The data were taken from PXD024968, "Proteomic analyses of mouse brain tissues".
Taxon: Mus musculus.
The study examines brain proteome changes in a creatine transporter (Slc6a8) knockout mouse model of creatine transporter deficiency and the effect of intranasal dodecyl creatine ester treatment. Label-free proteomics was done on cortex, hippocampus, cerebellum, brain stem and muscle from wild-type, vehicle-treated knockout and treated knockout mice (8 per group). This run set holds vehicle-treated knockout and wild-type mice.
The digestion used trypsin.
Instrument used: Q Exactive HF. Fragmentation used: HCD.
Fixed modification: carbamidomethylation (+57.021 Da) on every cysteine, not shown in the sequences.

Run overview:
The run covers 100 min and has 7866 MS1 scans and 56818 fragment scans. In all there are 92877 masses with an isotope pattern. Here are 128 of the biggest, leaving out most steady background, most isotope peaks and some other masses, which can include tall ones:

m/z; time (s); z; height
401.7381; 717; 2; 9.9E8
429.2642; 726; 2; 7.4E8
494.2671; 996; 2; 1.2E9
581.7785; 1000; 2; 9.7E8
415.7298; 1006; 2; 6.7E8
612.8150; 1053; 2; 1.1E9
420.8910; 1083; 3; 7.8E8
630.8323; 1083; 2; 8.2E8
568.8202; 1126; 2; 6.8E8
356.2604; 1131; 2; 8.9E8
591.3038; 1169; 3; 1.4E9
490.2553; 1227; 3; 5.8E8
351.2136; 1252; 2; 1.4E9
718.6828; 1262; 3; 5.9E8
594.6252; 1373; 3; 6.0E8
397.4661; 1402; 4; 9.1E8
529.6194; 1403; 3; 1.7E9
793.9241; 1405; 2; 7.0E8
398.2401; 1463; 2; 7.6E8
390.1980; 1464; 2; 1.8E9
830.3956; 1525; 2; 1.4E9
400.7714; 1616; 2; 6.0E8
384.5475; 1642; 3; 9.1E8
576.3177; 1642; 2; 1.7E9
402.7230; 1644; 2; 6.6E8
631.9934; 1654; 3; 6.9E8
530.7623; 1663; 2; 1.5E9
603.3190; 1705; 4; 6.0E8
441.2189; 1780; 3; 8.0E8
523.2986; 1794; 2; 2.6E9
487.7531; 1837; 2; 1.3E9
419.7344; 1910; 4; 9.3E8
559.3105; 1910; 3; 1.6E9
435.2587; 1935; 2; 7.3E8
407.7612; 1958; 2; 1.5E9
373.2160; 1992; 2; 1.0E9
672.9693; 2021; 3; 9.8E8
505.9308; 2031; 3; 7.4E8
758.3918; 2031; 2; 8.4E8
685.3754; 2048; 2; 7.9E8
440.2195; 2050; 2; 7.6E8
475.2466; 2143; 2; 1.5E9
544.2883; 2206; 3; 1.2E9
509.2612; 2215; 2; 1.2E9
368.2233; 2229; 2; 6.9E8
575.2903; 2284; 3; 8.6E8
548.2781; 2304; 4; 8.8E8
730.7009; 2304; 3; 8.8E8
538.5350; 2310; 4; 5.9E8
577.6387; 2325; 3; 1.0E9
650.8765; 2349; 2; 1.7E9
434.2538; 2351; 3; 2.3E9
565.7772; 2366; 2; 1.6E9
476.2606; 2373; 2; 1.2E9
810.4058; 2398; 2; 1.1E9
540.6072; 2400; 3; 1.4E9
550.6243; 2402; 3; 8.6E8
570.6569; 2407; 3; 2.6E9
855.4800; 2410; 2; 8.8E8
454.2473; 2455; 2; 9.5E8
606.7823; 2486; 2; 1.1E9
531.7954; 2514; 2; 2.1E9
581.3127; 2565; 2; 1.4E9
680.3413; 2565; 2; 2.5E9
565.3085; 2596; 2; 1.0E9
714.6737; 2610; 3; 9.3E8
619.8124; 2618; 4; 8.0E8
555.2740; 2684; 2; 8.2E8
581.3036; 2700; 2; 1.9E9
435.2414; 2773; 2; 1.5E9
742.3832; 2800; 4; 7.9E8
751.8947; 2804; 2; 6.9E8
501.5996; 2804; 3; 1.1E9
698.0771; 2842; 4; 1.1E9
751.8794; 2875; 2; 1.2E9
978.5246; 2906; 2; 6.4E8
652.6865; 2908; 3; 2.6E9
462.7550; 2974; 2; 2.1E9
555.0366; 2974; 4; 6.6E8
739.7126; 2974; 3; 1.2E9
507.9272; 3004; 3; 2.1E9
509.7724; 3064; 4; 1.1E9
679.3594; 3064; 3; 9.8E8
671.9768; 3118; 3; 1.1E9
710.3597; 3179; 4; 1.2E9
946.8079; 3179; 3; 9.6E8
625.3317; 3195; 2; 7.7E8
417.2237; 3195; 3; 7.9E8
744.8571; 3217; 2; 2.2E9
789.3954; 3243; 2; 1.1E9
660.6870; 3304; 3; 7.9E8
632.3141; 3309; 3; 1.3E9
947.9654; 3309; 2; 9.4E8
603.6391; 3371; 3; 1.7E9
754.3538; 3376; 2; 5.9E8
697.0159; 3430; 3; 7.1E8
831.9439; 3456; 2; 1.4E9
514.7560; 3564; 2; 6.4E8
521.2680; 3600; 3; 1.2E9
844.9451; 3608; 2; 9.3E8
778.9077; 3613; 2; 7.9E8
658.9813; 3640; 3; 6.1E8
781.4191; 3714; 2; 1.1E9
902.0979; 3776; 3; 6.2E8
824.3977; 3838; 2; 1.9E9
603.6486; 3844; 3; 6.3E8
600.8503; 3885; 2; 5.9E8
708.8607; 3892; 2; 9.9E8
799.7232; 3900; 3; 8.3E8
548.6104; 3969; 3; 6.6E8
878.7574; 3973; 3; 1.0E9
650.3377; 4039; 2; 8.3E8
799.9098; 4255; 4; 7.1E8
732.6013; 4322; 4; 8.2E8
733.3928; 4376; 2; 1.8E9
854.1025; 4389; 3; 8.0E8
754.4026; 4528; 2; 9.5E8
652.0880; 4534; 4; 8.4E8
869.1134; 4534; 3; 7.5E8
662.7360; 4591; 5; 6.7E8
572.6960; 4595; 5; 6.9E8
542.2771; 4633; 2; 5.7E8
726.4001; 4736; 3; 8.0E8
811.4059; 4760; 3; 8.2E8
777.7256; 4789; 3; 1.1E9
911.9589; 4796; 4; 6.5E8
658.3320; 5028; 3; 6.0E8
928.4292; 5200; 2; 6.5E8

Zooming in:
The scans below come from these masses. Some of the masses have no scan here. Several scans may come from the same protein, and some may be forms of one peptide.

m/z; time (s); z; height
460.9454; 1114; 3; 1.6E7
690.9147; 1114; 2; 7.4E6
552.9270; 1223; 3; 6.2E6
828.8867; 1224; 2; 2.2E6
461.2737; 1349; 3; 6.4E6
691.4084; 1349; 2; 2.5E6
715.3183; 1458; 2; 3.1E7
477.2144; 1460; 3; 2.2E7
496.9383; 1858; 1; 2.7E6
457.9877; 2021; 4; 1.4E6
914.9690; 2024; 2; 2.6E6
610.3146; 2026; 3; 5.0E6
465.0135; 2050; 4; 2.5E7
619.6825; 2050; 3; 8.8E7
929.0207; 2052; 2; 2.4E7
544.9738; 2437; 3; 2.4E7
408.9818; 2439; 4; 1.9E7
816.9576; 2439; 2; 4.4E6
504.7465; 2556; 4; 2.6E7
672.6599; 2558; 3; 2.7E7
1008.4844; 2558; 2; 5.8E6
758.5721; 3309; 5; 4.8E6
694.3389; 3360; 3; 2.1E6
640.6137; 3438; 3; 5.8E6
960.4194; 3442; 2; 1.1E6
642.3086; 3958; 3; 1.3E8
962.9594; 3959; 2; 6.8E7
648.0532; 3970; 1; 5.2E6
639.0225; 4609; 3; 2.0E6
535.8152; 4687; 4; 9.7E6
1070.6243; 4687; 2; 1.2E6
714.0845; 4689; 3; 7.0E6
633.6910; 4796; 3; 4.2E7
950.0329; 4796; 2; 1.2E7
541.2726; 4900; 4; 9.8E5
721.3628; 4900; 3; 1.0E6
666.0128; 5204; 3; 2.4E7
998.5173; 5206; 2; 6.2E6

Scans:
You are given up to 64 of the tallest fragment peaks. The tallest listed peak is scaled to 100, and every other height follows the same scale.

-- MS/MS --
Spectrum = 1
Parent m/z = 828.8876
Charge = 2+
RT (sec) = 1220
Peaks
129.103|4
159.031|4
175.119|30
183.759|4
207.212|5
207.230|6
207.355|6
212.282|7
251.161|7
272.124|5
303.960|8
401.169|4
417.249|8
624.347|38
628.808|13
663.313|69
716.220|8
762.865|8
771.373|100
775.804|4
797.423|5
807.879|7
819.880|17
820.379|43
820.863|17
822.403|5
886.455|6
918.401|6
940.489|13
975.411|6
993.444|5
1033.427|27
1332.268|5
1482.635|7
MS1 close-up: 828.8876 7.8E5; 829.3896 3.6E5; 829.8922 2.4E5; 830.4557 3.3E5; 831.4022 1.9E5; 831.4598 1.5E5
Suggested sequence: DGVEMTREDSYKAR
Assignment confidence: 0.90
Peak identities: y1 +R (175.119); y5 (624.347); y10^2 (628.808); y13^2 +GVE (771.373); b3 +DGV (272.124); b4 +E (401.169); b8 (918.401); b9 +D (1033.427); y13-17^2 (762.865); p-18^2 (819.880); p-17^2 (820.379)

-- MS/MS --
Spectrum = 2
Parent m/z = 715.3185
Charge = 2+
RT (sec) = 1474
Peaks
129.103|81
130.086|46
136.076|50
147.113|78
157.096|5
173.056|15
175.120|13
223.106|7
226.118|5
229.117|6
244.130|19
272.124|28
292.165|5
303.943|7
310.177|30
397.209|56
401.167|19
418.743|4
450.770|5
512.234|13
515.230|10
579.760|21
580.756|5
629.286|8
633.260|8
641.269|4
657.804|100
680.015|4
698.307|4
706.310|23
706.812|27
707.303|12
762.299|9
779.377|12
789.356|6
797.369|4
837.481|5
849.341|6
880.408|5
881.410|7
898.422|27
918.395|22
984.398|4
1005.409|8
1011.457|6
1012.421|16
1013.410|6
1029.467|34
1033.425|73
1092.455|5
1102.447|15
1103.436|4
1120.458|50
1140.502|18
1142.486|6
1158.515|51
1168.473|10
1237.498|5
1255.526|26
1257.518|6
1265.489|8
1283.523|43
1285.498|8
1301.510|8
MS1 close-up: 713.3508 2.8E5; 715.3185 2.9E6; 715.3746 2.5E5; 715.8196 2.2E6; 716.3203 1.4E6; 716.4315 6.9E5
Compared with scan 1, the neutral mass is about 227.14 Da lighter. The peaks in common include that scan's b3, b4, b8 and b9. Shifted by that mass, divided by the ion's charge: that scan's y5 to 397.209 (y3 here), y10^2 to 515.230 (y8^2 here), y13^2 to 657.804 (y11^2 here).
Suggested sequence: DGVEMTREDSYK
Assignment confidence: 0.99
Peak identities: y1 +K (147.113); y2 +Y (310.177); y3 +S (397.209); y4 +D (512.234); y5 +E (641.269); y6 +R (797.369); y7 +T (898.422); y8 +M (1029.467); y8^2 (515.230); y9 +E (1158.515); y9^2 (579.760); y10^2 +V (629.286); y11^2 +G (657.804); b2 +DG (173.056); b3 +V (272.124); b4 +E (401.167); b6 +MT (633.260); b7 +R (789.356); b8 +E (918.395); b9 +D (1033.425); b10 +S (1120.458); b11 +Y (1283.523); y1-18 (129.103); y1-17 (130.086); y2-18 (292.165); y6-18 (779.377); y7-18 (880.408); y7-17 (881.410); y8-18 (1011.457); y9-18 (1140.502); b10-18 (1102.447); b10-17 (1103.436); a3 (244.130); a11 (1255.526); p-18^2 (706.310); p-17^2 (706.812); int(GV) (157.096); int(VE) (229.117); immonium Y (136.076)

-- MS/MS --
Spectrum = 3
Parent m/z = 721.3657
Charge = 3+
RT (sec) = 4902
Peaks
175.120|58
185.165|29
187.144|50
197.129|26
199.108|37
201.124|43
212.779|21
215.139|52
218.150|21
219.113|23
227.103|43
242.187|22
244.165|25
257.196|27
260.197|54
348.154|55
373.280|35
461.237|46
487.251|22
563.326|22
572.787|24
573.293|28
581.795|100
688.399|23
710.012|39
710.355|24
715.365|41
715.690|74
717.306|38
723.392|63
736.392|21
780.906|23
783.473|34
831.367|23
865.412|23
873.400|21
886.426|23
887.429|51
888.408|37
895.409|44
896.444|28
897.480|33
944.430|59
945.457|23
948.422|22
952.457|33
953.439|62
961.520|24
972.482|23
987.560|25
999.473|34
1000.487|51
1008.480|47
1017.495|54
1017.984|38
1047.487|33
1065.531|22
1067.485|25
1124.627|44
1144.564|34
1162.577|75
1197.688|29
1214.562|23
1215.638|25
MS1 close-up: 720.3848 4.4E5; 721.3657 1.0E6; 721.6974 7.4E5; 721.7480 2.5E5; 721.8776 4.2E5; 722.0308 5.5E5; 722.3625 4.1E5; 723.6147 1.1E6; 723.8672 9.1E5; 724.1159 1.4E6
Suggested sequence: KKDDDDLGIPPEIWELLK with a potassium ion in place of a proton (+37.956 Da); the site is not settled
Assignment confidence: 0.90
Peak identities: y2 +LK (260.197); y3 +L (373.280); y3^2 (187.144); y5 +WE (688.399); y8 +PE[Cation:K]I (1065.531); y9 +P (1162.577); y9^2 (581.795); y12^2 +LGI (723.392); y13^2 +D (780.906); y16^2 +DDD (953.439); y17^2 +K (1017.495); b2 +KK (257.196); b4 +DD (487.251); b6 +DD (717.306); b9 +LGI (1000.487); b15^2 (895.409); b17^2 +LL (1008.480); y2-18 (242.187); y6-18 (783.473); y9-18 (1144.564); y9-18^2 (572.787); y9-17^2 (573.293); y15-17^2 (887.429); y16-18^2 (944.430); b17-18^2 (999.473); p-18^3 (715.365); p-17^3 (715.690)

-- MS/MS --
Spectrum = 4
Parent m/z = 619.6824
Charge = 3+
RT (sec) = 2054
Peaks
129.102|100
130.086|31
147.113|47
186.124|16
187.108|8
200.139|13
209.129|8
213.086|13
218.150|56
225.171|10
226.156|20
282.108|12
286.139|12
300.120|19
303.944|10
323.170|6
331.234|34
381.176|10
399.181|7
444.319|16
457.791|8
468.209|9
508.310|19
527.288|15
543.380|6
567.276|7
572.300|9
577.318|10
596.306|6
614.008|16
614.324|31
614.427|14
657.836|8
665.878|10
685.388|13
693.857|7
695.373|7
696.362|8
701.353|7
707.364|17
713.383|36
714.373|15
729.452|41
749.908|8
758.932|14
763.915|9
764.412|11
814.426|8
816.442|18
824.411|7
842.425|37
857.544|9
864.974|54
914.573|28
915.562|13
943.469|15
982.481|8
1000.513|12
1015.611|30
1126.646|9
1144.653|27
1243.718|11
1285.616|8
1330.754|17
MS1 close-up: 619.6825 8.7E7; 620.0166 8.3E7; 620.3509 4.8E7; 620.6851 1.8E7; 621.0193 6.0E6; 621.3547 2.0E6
Suggested sequence: KPDSVSVETGKDAVILAK
Assignment confidence: 0.99
Peak identities: y1 +K (147.113); y2 +A (218.150); y3 +L (331.234); y4 +I (444.319); y5 +V (543.380); y6 +A (614.427); y7 +D (729.452); y8 +K (857.544); y9 +G (914.573); y9^2 (457.791); y10 +T (1015.611); y10^2 (508.310); y11 +E (1144.653); y12 +V (1243.718); y13 +S (1330.754); y13^2 (665.878); y15^2 +SV (758.932); y16^2 +D (816.442); y17^2 +P (864.974); b2 +KP (226.156); b5 +DSV (527.288); b6 +S (614.324); b7 +V (713.383); b8 +E (842.425); b9 +T (943.469); b10 +G (1000.513); b13^2 +KDA (657.836); b14^2 +V (707.364); b15^2 +I (763.915); y1-18 (129.102); y1-17 (130.086); y2-18 (200.139); y11-18 (1126.646); b2-17 (209.129); b3-18 (323.170); b6-18 (596.306); b7-18 (695.373); b7-17 (696.362); b8-18 (824.411); b10-18 (982.481); a7 (685.388); a8 (814.426); p-17^3 (614.008); int(GK) (186.124); int(SV) (187.108); int(PD) (213.086); int(PDS-18) (282.108); int(DAV) (286.139); int(PDS) (300.120); b15^2 13C (764.412)

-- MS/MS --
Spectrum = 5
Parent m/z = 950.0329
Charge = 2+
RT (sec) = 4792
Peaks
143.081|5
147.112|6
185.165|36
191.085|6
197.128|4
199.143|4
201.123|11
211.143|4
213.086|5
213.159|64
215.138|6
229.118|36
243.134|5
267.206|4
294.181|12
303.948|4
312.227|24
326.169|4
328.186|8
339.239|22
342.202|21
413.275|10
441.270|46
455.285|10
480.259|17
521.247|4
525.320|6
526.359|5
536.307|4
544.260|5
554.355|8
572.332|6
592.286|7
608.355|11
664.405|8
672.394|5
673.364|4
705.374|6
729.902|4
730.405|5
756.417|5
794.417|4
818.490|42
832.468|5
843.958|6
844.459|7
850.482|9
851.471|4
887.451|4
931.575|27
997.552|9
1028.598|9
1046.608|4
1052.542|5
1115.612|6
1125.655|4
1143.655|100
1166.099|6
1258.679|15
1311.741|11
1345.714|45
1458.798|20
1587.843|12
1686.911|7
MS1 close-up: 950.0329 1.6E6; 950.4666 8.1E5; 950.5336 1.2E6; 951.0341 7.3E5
Suggested sequence: LVVEISDPDLPLKWFK
Assignment confidence: 0.99
Peak identities: y1 +K (147.112); y2 +F (294.181); y3 +W (480.259); y4 +K (608.355); y6 +PL (818.490); y7 +L (931.575); y8 +D (1046.608); y9 +P (1143.655); y9^2 (572.332); y10 +D (1258.679); y11 +S (1345.714); y11^2 (673.364); y12 +I (1458.798); y12^2 (729.902); y13 +E (1587.843); y13^2 (794.417); y14 +V (1686.911); y14^2 (843.958); b2 +LV (213.159); b3 +V (312.227); b4 +E (441.270); b5 +I (554.355); b7 +SD (756.417); y8-18 (1028.598); a2 (185.165); a4 (413.275); a5 (526.359); int(VV) (199.143); int(IS) (201.123); int(LP) (211.143); int(DP) (213.086); int(EI-28) (215.138); int(VE) (229.118); int(EI) (243.134); int(PDL) (326.169); int(VVE) (328.186); int(PLK) (339.239); int(VEI) (342.202); int(PLKW) (525.320); int(PDLPL) (536.307); int(PDLPLK) (664.405); y12^2 13C (730.405); y14^2 13C (844.459)

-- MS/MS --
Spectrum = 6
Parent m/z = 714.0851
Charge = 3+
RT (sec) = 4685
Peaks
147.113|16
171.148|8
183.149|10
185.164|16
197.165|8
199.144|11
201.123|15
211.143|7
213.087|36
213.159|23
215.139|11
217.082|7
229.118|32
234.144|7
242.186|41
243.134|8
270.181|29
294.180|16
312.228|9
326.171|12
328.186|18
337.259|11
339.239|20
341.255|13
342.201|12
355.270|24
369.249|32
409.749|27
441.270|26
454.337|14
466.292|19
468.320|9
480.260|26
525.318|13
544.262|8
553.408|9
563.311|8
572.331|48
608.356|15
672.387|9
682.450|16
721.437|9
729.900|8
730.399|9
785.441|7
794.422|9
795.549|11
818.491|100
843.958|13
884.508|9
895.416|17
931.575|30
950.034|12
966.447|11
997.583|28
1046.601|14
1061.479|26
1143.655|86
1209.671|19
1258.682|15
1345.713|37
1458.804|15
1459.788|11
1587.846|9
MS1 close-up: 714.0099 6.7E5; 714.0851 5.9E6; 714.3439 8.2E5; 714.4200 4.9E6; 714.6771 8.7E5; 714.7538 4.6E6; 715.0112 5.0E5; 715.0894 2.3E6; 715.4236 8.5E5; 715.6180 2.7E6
Relative to scan 5, this peptide measures about 241.18 Da heavier. Recurring here: that scan's y9^2, y10, y11, y12, y12^2, y13, y13^2 and y14^2. Shifted by that mass: that scan's b2 to 454.337 (b4 here), b3 to 553.408 (b5 here), b4 to 682.450 (b6 here), b7 to 997.583 (b9 here).
Suggested sequence: IKLVVEISDPDLPLKWFK
Assignment confidence: 0.99
Peak identities: y1 +K (147.113); y2 +F (294.180); y3 +W (480.260); y4 +K (608.356); y5 +L (721.437); y6 +P (818.491); y6^2 (409.749); y7 +L (931.575); y7^2 (466.292); y8 +D (1046.601); y9 +P (1143.655); y9^2 (572.331); y10 +D (1258.682); y11 +S (1345.713); y12 +I (1458.804); y12^2 (729.900); y13 +E (1587.846); y13^2 (794.422); y14^2 +V (843.958); y16^2 +LV (950.034); b2 +IK (242.186); b3 +L (355.270); b4 +V (454.337); b5 +V (553.408); b6 +E (682.450); b9 +ISD (997.583); b11 +PD (1209.671); b3-18 (337.259); int(VV-28) (171.148); int(LP-28) (183.149); int(LV-28) (185.164); int(VV) (199.144); int(IS) (201.123); int(LP) (211.143); int(DP) (213.087); int(LV) (213.159); int(EI-28) (215.139); int(VE) (229.118); int(EI) (243.134); int(LVV) (312.228); int(PDL) (326.171); int(VVE) (328.186); int(PLK) (339.239); int(KLV) (341.255); int(VEI) (342.201); int(LVVE) (441.270); int(PLKW) (525.318); int(PLKWF) (672.387); y12^2 13C (730.399)

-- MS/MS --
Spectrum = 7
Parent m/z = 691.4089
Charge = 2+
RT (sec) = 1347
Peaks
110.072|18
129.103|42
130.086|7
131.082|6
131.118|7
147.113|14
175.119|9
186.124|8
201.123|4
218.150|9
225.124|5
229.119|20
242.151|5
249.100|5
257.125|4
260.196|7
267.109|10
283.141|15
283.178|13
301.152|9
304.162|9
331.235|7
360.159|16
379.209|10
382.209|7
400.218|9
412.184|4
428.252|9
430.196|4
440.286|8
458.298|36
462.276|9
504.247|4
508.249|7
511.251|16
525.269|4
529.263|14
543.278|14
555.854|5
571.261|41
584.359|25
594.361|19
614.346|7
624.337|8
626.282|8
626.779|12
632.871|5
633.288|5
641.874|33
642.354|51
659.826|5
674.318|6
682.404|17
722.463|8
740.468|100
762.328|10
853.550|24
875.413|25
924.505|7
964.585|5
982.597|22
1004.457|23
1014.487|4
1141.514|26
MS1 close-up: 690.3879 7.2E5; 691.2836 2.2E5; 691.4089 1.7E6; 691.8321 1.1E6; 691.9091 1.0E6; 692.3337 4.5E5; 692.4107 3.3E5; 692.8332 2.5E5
Suggested sequence: VN[Deamidated]GKELPGKPTIK
Assignment confidence: 0.99
Peak identities: y1 +K (147.113); y2 +I (260.196); y4 +PT (458.298); y7 +PGK (740.468); y8 +L (853.550); y9 +E (982.597); y10^2 +K (555.854); y11^2 +G (584.359); y12^2 +N[Deamidated] (641.874); b4 (400.218); b5 +E (529.263); b6 +L (642.354); b9 +PGK (924.505); y1-18 (129.103); y1-17 (130.086); y4-18 (440.286); y7-18 (722.463); y9-18 (964.585); y12-18^2 (632.871); b4-18 (382.209); b5-18 (511.251); b6-18 (624.337); p-18^2 (682.404); int(GK) (186.124); int(PGK) (283.178); int(N[Deamidated]GK) (301.152); int(GKEL) (428.252); int(N[Deamidated]GKE) (430.196); int(PGKPTI) (594.361)

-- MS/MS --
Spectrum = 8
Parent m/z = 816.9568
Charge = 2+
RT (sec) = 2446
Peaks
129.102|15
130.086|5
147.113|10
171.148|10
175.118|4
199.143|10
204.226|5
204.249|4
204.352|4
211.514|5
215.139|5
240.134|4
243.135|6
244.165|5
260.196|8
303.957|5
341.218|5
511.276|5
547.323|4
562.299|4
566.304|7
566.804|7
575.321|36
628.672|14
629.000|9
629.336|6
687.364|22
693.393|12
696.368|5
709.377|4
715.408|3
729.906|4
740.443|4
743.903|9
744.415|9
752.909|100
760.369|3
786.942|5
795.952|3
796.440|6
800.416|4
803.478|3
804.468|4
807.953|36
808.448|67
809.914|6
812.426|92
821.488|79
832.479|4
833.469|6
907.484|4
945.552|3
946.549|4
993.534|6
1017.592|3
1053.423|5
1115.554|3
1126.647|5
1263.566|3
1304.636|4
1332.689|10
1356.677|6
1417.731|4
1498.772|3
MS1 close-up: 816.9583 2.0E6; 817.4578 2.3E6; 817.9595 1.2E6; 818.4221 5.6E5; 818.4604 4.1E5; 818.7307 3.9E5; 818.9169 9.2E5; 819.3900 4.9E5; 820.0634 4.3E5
Suggested sequence: VVLGDRGDYRLEIK
Assignment confidence: 0.99
Peak identities: y1 +K (147.113); y2 +I (260.196); y6 (821.488); y8 +GD (993.534); y9^2 +R (575.321); b2 +VV (199.143); b8 (812.426); b10^2 +YR (566.304); b12^2 +LE (687.364); b13^2 +I (743.903); y1-18 (129.102); y1-17 (130.086); y6-18 (803.478); y6-17 (804.468); y9-17^2 (566.804); y12-17 (1417.731); y12-17^2 (709.377); b12-17 (1356.677); a2 (171.148); p-18^2 (807.953); p-17^2 (808.448); int(LE-28) (215.139); int(LE) (243.135); int(YRLE) (562.299)

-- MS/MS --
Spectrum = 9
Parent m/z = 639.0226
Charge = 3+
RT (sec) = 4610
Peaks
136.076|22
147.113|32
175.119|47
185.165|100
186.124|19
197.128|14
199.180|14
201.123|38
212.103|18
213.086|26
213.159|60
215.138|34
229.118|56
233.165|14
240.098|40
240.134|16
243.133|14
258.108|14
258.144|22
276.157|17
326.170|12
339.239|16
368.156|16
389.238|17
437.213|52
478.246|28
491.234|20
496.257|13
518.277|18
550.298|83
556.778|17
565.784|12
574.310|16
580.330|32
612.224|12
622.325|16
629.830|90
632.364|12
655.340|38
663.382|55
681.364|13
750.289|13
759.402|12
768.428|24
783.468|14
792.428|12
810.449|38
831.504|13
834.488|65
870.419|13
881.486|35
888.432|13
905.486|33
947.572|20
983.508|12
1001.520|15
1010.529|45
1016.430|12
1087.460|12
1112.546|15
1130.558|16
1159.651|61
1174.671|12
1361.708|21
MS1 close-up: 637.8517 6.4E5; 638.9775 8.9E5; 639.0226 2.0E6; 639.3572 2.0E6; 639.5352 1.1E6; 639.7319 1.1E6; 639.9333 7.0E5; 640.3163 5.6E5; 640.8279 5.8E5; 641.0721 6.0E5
Suggested sequence: LVVEISDPDLPLKW[Oxidation]FK
Assignment confidence: 0.40
Peak identities: y1 +K (147.113); y3 +W[Oxidation]F (496.257); y6 +PLK (834.488); y7 +L (947.572); y9 +PD (1159.651); y9^2 (580.330); y11 +SD (1361.708); y11^2 (681.364); b2 +LV (213.159); y3-18 (478.246); a2 (185.165); int(PDL) (326.170); int(PLK) (339.239)

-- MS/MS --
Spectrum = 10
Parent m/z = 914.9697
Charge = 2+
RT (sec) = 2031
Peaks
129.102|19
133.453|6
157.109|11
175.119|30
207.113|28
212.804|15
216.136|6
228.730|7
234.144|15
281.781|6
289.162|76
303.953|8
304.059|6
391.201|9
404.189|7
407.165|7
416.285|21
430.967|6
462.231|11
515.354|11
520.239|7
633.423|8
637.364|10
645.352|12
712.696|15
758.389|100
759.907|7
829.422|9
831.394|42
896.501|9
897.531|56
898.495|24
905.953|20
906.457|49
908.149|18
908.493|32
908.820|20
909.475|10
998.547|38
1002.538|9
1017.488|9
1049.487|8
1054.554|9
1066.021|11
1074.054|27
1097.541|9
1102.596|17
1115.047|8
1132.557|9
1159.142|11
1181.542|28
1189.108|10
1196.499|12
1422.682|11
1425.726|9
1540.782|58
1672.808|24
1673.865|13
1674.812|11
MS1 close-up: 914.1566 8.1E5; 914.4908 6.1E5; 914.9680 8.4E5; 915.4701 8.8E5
Suggested sequence: RHILIYSDVAQEDGGR
Assignment confidence: 0.90
Peak identities: y1 +R (175.119); y3 +GG (289.162); y4 +D (404.189); y8 (831.394); y11 +YSD (1196.499); y13 +LI (1422.682); y15 +HI (1672.808); b5 (633.423); b8 +YSD (998.547); b12 (1425.726); b13 +D (1540.782); y1-18 (157.109); p-18^2 (905.953); p-17^2 (906.457)

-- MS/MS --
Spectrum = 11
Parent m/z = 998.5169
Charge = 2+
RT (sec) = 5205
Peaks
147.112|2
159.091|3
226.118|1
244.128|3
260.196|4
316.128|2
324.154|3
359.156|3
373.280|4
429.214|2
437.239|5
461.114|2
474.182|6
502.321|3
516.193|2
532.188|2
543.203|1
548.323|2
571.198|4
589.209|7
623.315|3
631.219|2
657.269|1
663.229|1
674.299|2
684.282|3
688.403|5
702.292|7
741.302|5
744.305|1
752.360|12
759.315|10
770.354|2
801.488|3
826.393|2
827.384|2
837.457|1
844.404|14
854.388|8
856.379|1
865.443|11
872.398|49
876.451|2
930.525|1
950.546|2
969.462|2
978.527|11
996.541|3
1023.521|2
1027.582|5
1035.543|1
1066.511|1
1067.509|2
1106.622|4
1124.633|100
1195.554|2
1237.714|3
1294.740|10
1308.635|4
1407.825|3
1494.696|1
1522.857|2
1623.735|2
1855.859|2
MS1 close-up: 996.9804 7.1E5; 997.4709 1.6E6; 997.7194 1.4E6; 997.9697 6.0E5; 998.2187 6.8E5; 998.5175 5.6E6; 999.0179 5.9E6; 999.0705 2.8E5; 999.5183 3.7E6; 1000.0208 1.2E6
Relative to scan 3, this peptide measures about 166.06 Da lighter. The peaks in common include scan 3's y2, y3 and y5.
Suggested sequence: KDDDDLGIPPEIWELLK
Assignment confidence: 0.99
Peak identities: y1 +K (147.112); y2 +L (260.196); y3 +L (373.280); y4 +E (502.321); y5 +W (688.403); y6 +I (801.488); y7 +E (930.525); y8 +P (1027.582); y9 +P (1124.633); y10 +I (1237.714); y11 +G (1294.740); y12 +L (1407.825); y13 +D (1522.857); b2 +KD (244.128); b3 +D (359.156); b4 +D (474.182); b5 +D (589.209); b6 +L (702.292); b7 +G (759.315); b8 +I (872.398); b9 +P (969.462); b10 +P (1066.511); b11 +E (1195.554); b12 +I (1308.635); b13 +W (1494.696); b14 +E (1623.735); y9-18 (1106.622); b2-18 (226.118); b5-18 (571.198); b6-18 (684.282); b7-18 (741.302); b8-18 (854.388); a6 (674.299); a8 (844.404); int(WE) (316.128); int(PPE) (324.154); int(EIW) (429.214); int(IPPE) (437.239); int(DDDD) (461.114); int(PPEIW) (623.315); int(PPEIWE) (752.360); immonium W (159.091); b10 13C (1067.509)

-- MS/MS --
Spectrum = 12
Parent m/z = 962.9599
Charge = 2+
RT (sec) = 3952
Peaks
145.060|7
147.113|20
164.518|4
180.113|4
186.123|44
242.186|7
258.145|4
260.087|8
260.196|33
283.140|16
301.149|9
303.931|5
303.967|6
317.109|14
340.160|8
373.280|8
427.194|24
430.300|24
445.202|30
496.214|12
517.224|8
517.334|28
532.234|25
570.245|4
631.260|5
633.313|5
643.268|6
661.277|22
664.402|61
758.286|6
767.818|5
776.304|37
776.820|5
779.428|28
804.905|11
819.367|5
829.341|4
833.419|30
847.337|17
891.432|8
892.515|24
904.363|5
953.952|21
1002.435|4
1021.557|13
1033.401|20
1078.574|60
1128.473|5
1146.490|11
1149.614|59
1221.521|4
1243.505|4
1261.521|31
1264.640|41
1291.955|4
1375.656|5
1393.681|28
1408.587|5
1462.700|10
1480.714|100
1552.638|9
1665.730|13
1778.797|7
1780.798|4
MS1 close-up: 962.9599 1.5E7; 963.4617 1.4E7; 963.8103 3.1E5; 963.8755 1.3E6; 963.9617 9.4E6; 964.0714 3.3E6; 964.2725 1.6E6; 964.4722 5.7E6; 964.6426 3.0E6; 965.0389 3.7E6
Suggested sequence: SGDGKSEDAGELDFSGLLK
Assignment confidence: 0.99
Peak identities: y1 +K (147.113); y2 +L (260.196); y3 +L (373.280); y4 +G (430.300); y5 +S (517.334); y6 +F (664.402); y7 +D (779.428); y8 +L (892.515); y9 +E (1021.557); y10 +G (1078.574); y11 +A (1149.614); y12 +D (1264.640); y13 +E (1393.681); y14 +S (1480.714); y15^2 +K (804.905); y16^2 +G (833.419); b2 +SG (145.060); b3 +D (260.087); b4 +G (317.109); b5 +K (445.202); b6 +S (532.234); b7 +E (661.277); b8 +D (776.304); b9 +A (847.337); b10 +G (904.363); b11 +E (1033.401); b12 +L (1146.490); b13 +D (1261.521); b13^2 (631.260); b14 +F (1408.587); b16 +SG (1552.638); b16^2 (776.820); b17 +L (1665.730); b18 +L (1778.797); y2-18 (242.186); y14-18 (1462.700); b5-18 (427.194); b7-18 (643.268); b8-18 (758.286); b12-18 (1128.473); b13-18 (1243.505); b16-18^2 (767.818); p-18^2 (953.952); int(GK) (186.123); int(SGL) (258.145); int(DGK) (301.149)

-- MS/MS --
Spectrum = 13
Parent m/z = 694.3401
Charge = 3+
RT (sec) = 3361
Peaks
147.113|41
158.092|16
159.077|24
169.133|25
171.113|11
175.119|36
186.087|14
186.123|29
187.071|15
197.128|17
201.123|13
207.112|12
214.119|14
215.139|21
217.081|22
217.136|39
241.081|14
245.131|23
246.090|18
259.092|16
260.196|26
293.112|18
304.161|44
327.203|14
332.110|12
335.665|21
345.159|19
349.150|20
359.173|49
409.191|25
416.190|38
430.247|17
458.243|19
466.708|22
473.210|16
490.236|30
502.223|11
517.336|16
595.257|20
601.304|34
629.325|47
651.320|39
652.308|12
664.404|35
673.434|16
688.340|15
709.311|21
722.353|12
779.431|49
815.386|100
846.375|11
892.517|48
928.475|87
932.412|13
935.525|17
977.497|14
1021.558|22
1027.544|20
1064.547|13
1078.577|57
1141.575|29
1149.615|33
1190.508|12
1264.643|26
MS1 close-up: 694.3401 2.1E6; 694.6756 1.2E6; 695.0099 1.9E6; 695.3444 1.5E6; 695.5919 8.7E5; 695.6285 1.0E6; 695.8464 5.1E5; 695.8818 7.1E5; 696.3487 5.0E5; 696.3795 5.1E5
Relative to scan 12, the neutral mass is about 156.09 Da heavier. Shared peaks include that scan's y5, y6, y7, y8, y9, y10, y11 and y12. Moved by the same mass: that scan's b3 to 416.190 (b4 here), b4 to 473.210 (b5 here), b5 to 601.304 (b6 here), b6 to 688.340 (b7 here), b8 to 932.412 (b9 here).
Suggested sequence: RSGDGKSEDAGELDFSGLLK
Assignment confidence: 0.99
Peak identities: y1 +K (147.113); y2 +L (260.196); y5 +SGL (517.336); y6 +F (664.404); y7 +D (779.431); y8 +L (892.517); y9 +E (1021.558); y10 +G (1078.577); y11 +A (1149.615); y12 +D (1264.643); b4 (416.190); b5 +G (473.210); b6 +K (601.304); b7 +S (688.340); b8^2 +E (409.191); b9 +D (932.412); b9^2 (466.708); b10^2 +A (502.223); b12^2 +GE (595.257); b14^2 +LD (709.311); b7-18^2 (335.665); int(SED) (332.110)
Probable second peptide in the scan: IMNVIGEPIDER, charge 2, m/z 693.36; its peaks: y1 (175.119); b2 (245.131); y2 (304.161); b3 (359.173); b4 (458.243); y5 (629.325); y7 (815.386); y8 (928.475); y9 (1027.544)

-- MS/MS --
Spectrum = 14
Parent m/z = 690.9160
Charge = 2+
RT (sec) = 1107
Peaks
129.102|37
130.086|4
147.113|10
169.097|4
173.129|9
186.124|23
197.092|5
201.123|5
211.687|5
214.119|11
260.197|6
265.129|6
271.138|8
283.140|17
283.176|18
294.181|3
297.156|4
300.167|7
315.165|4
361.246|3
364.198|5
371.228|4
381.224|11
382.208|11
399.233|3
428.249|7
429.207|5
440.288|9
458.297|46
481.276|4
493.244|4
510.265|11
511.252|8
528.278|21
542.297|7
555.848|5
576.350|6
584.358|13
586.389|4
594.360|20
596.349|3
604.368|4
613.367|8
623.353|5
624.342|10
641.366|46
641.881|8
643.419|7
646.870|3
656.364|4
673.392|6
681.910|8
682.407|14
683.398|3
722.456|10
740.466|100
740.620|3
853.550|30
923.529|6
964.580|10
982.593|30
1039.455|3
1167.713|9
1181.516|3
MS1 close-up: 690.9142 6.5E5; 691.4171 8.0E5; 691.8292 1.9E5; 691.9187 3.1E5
Against scan 7, the neutral mass is about 0.99 Da lighter. Recurring here: scan 7's y1, y2, y4, y7, y8, y9, y10^2 and y11^2. Moved by the same mass: that scan's b4 to 399.233, b5 to 528.278, b6 to 641.366, b9 to 923.529.
Suggested sequence: VNGKELPGKPTIK
Assignment confidence: 0.99
Peak identities: y1 +K (147.113); y2 +I (260.197); y3 +T (361.246); y4 +P (458.297); y5 +K (586.389); y6 +G (643.419); y7 +P (740.466); y8 +L (853.550); y9 +E (982.593); y10^2 +K (555.848); y11 +G (1167.713); y11^2 (584.358); b2 +VN (214.119); b3 +G (271.138); b4 +K (399.233); b5 +E (528.278); b6 +L (641.366); b9 +PGK (923.529); y1-18 (129.102); y1-17 (130.086); y4-18 (440.288); y7-18 (722.456); y9-18 (964.580); b2-17 (197.092); b4-18 (381.224); b4-17 (382.208); b5-18 (510.265); b5-17 (511.252); b6-18 (623.353); a2 (186.124); a6 (613.367); p-18^2 (681.910); p-17^2 (682.407); int(PGK) (283.176); int(GKE-18) (297.156); int(NGK) (300.167); int(GKE) (315.165); int(KEL) (371.228); int(GKEL) (428.249); int(NGKE) (429.207); int(PGKPT) (481.276); int(PGKPTI) (594.360)

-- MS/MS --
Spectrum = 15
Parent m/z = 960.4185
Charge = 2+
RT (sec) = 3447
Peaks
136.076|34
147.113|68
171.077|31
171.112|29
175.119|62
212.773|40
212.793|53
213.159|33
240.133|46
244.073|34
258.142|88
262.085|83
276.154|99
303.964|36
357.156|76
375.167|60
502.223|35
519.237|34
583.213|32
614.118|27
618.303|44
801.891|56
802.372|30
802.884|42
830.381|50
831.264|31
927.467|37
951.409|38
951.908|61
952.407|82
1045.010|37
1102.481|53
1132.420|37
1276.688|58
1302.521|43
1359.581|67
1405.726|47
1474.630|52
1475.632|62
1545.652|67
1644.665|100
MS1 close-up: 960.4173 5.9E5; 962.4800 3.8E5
Suggested sequence: CTLADDAAYEVAVQDEK with a sodium ion in place of a proton (+21.982 Da); the site is not settled
Assignment confidence: 0.90
Peak identities: y1 +K (147.113); y2 +E (276.154); y4 +QD (519.237); y5 +V (618.303); y12 (1359.581); y13 +D (1474.630); y14 +A (1545.652); b2 +CT (262.085); b3 +L (375.167); b10 (1132.420); b12 +VA (1302.521); b15 +VQD (1644.665); y2-18 (258.142); y4-17 (502.223); b2-18 (244.073); b3-18 (357.156); p-18^2 (951.409); p-17^2 (951.908); int(VA) (171.112); immonium Y (136.076); p-17^2 13C (952.407); y13 13C (1475.632)

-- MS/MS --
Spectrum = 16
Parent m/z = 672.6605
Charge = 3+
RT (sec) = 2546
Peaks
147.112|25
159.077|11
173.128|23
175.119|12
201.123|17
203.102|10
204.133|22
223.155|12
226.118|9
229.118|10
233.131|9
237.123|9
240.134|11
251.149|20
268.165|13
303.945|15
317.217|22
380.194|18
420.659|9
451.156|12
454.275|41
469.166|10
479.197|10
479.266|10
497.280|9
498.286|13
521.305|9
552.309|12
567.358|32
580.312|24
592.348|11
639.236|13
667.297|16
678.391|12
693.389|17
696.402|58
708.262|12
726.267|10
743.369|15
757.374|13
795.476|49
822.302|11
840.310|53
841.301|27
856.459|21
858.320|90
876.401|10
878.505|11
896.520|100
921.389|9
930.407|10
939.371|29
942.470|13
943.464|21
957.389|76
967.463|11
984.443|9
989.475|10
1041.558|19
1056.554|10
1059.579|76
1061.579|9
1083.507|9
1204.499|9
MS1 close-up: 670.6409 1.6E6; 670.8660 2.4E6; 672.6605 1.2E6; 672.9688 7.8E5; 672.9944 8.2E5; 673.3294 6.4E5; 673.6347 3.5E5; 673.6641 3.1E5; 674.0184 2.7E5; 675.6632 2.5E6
Suggested sequence: ESHDSTSNVYTVELHIGK
Assignment confidence: 0.99
Peak identities: y1 +K (147.112); y2 +G (204.133); y3 +I (317.217); y4 +H (454.275); y5 +L (567.358); y6 +E (696.402); y7 +V (795.476); y8 +T (896.520); y9 +Y (1059.579); b4 (469.166); b8 (858.320); b9 +V (957.389); b9^2 (479.197); y6-18 (678.391); y8-18 (878.505); b4-18 (451.156); b6-18 (639.236); b7-18 (726.267); b8-18 (840.310); b8-17 (841.301); b8-18^2 (420.659); b9-18 (939.371); int(TV-28) (173.128); int(TV) (201.123); int(LH-28) (223.155); int(VE) (229.118); int(LH) (251.149); int(ELH) (380.194)

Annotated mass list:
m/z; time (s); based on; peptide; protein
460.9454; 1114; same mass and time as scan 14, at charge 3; VNGKELPGKPTIK; Mybpc2
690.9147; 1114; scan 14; VNGKELPGKPTIK; Mybpc2
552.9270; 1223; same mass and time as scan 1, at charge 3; DGVEMTREDSYKAR; Mybpc2
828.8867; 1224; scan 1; DGVEMTREDSYKAR; Mybpc2
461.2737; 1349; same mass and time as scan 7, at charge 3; VN[Deamidated]GKELPGKPTIK; Mybpc2
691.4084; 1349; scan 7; VN[Deamidated]GKELPGKPTIK; Mybpc2
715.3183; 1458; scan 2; DGVEMTREDSYK; Mybpc2
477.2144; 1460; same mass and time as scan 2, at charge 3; DGVEMTREDSYK; Mybpc2
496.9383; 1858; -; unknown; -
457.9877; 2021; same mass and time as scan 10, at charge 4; RHILIYSDVAQEDGGR; Mybpc2
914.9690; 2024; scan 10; RHILIYSDVAQEDGGR; Mybpc2
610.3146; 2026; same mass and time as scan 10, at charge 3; RHILIYSDVAQEDGGR; Mybpc2
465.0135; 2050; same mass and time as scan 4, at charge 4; KPDSVSVETGKDAVILAK; Mybpc2
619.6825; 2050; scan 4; KPDSVSVETGKDAVILAK; Mybpc2
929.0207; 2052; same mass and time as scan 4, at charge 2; KPDSVSVETGKDAVILAK; Mybpc2
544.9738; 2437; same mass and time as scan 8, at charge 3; VVLGDRGDYRLEIK; Mybpc2
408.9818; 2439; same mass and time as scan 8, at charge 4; VVLGDRGDYRLEIK; Mybpc2
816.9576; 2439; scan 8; VVLGDRGDYRLEIK; Mybpc2
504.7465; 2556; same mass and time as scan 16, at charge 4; ESHDSTSNVYTVELHIGK; Mybpc2
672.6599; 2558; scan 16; ESHDSTSNVYTVELHIGK; Mybpc2
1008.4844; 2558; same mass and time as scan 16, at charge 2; ESHDSTSNVYTVELHIGK; Mybpc2
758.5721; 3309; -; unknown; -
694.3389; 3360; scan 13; RSGDGKSEDAGELDFSGLLK; Mybpc2
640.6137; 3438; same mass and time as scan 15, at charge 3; CTLADDAAYEVAVQDEK with a sodium ion in place of a proton (+21.982 Da); the site is not settled; Mybpc2
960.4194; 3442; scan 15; CTLADDAAYEVAVQDEK and a sodium ion in place of a proton (+21.982 Da), position not fixed by the fragments; Mybpc2
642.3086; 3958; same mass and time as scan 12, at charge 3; SGDGKSEDAGELDFSGLLK; Mybpc2
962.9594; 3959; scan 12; SGDGKSEDAGELDFSGLLK; Mybpc2
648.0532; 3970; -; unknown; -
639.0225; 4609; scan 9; LVVEISDPDLPLKW[Oxidation]FK (only a guess); Mybpc2, if the peptide is right
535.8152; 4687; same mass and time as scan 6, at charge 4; IKLVVEISDPDLPLKWFK; Mybpc2
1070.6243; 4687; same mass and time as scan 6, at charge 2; IKLVVEISDPDLPLKWFK; Mybpc2
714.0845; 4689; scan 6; IKLVVEISDPDLPLKWFK; Mybpc2
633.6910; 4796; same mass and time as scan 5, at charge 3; LVVEISDPDLPLKWFK; Mybpc2
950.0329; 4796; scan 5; LVVEISDPDLPLKWFK; Mybpc2
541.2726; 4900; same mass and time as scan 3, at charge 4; KKDDDDLGIPPEIWELLK, carrying a potassium ion in place of a proton (+37.956 Da) at an undetermined site; Mybpc2
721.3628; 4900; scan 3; KKDDDDLGIPPEIWELLK plus a potassium ion in place of a proton (+37.956 Da), site not determined; Mybpc2
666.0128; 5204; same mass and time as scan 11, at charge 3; KDDDDLGIPPEIWELLK; Mybpc2
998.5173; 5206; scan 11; KDDDDLGIPPEIWELLK; Mybpc2

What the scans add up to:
- Scans 1, 2, 3, 4, 5, 6, 7, 8, 10, 11, 12, 13, 14, 15 and 16: 14 peptides of Myosin-binding protein C, fast-type (Mybpc2, Q5XKE0). These scans cover residues 53-83, 104-135, 166-185, 197-214, 269-286, 313-329, 376-389 and 398-413 of its 1136 residues. Scan 9 may belong here too.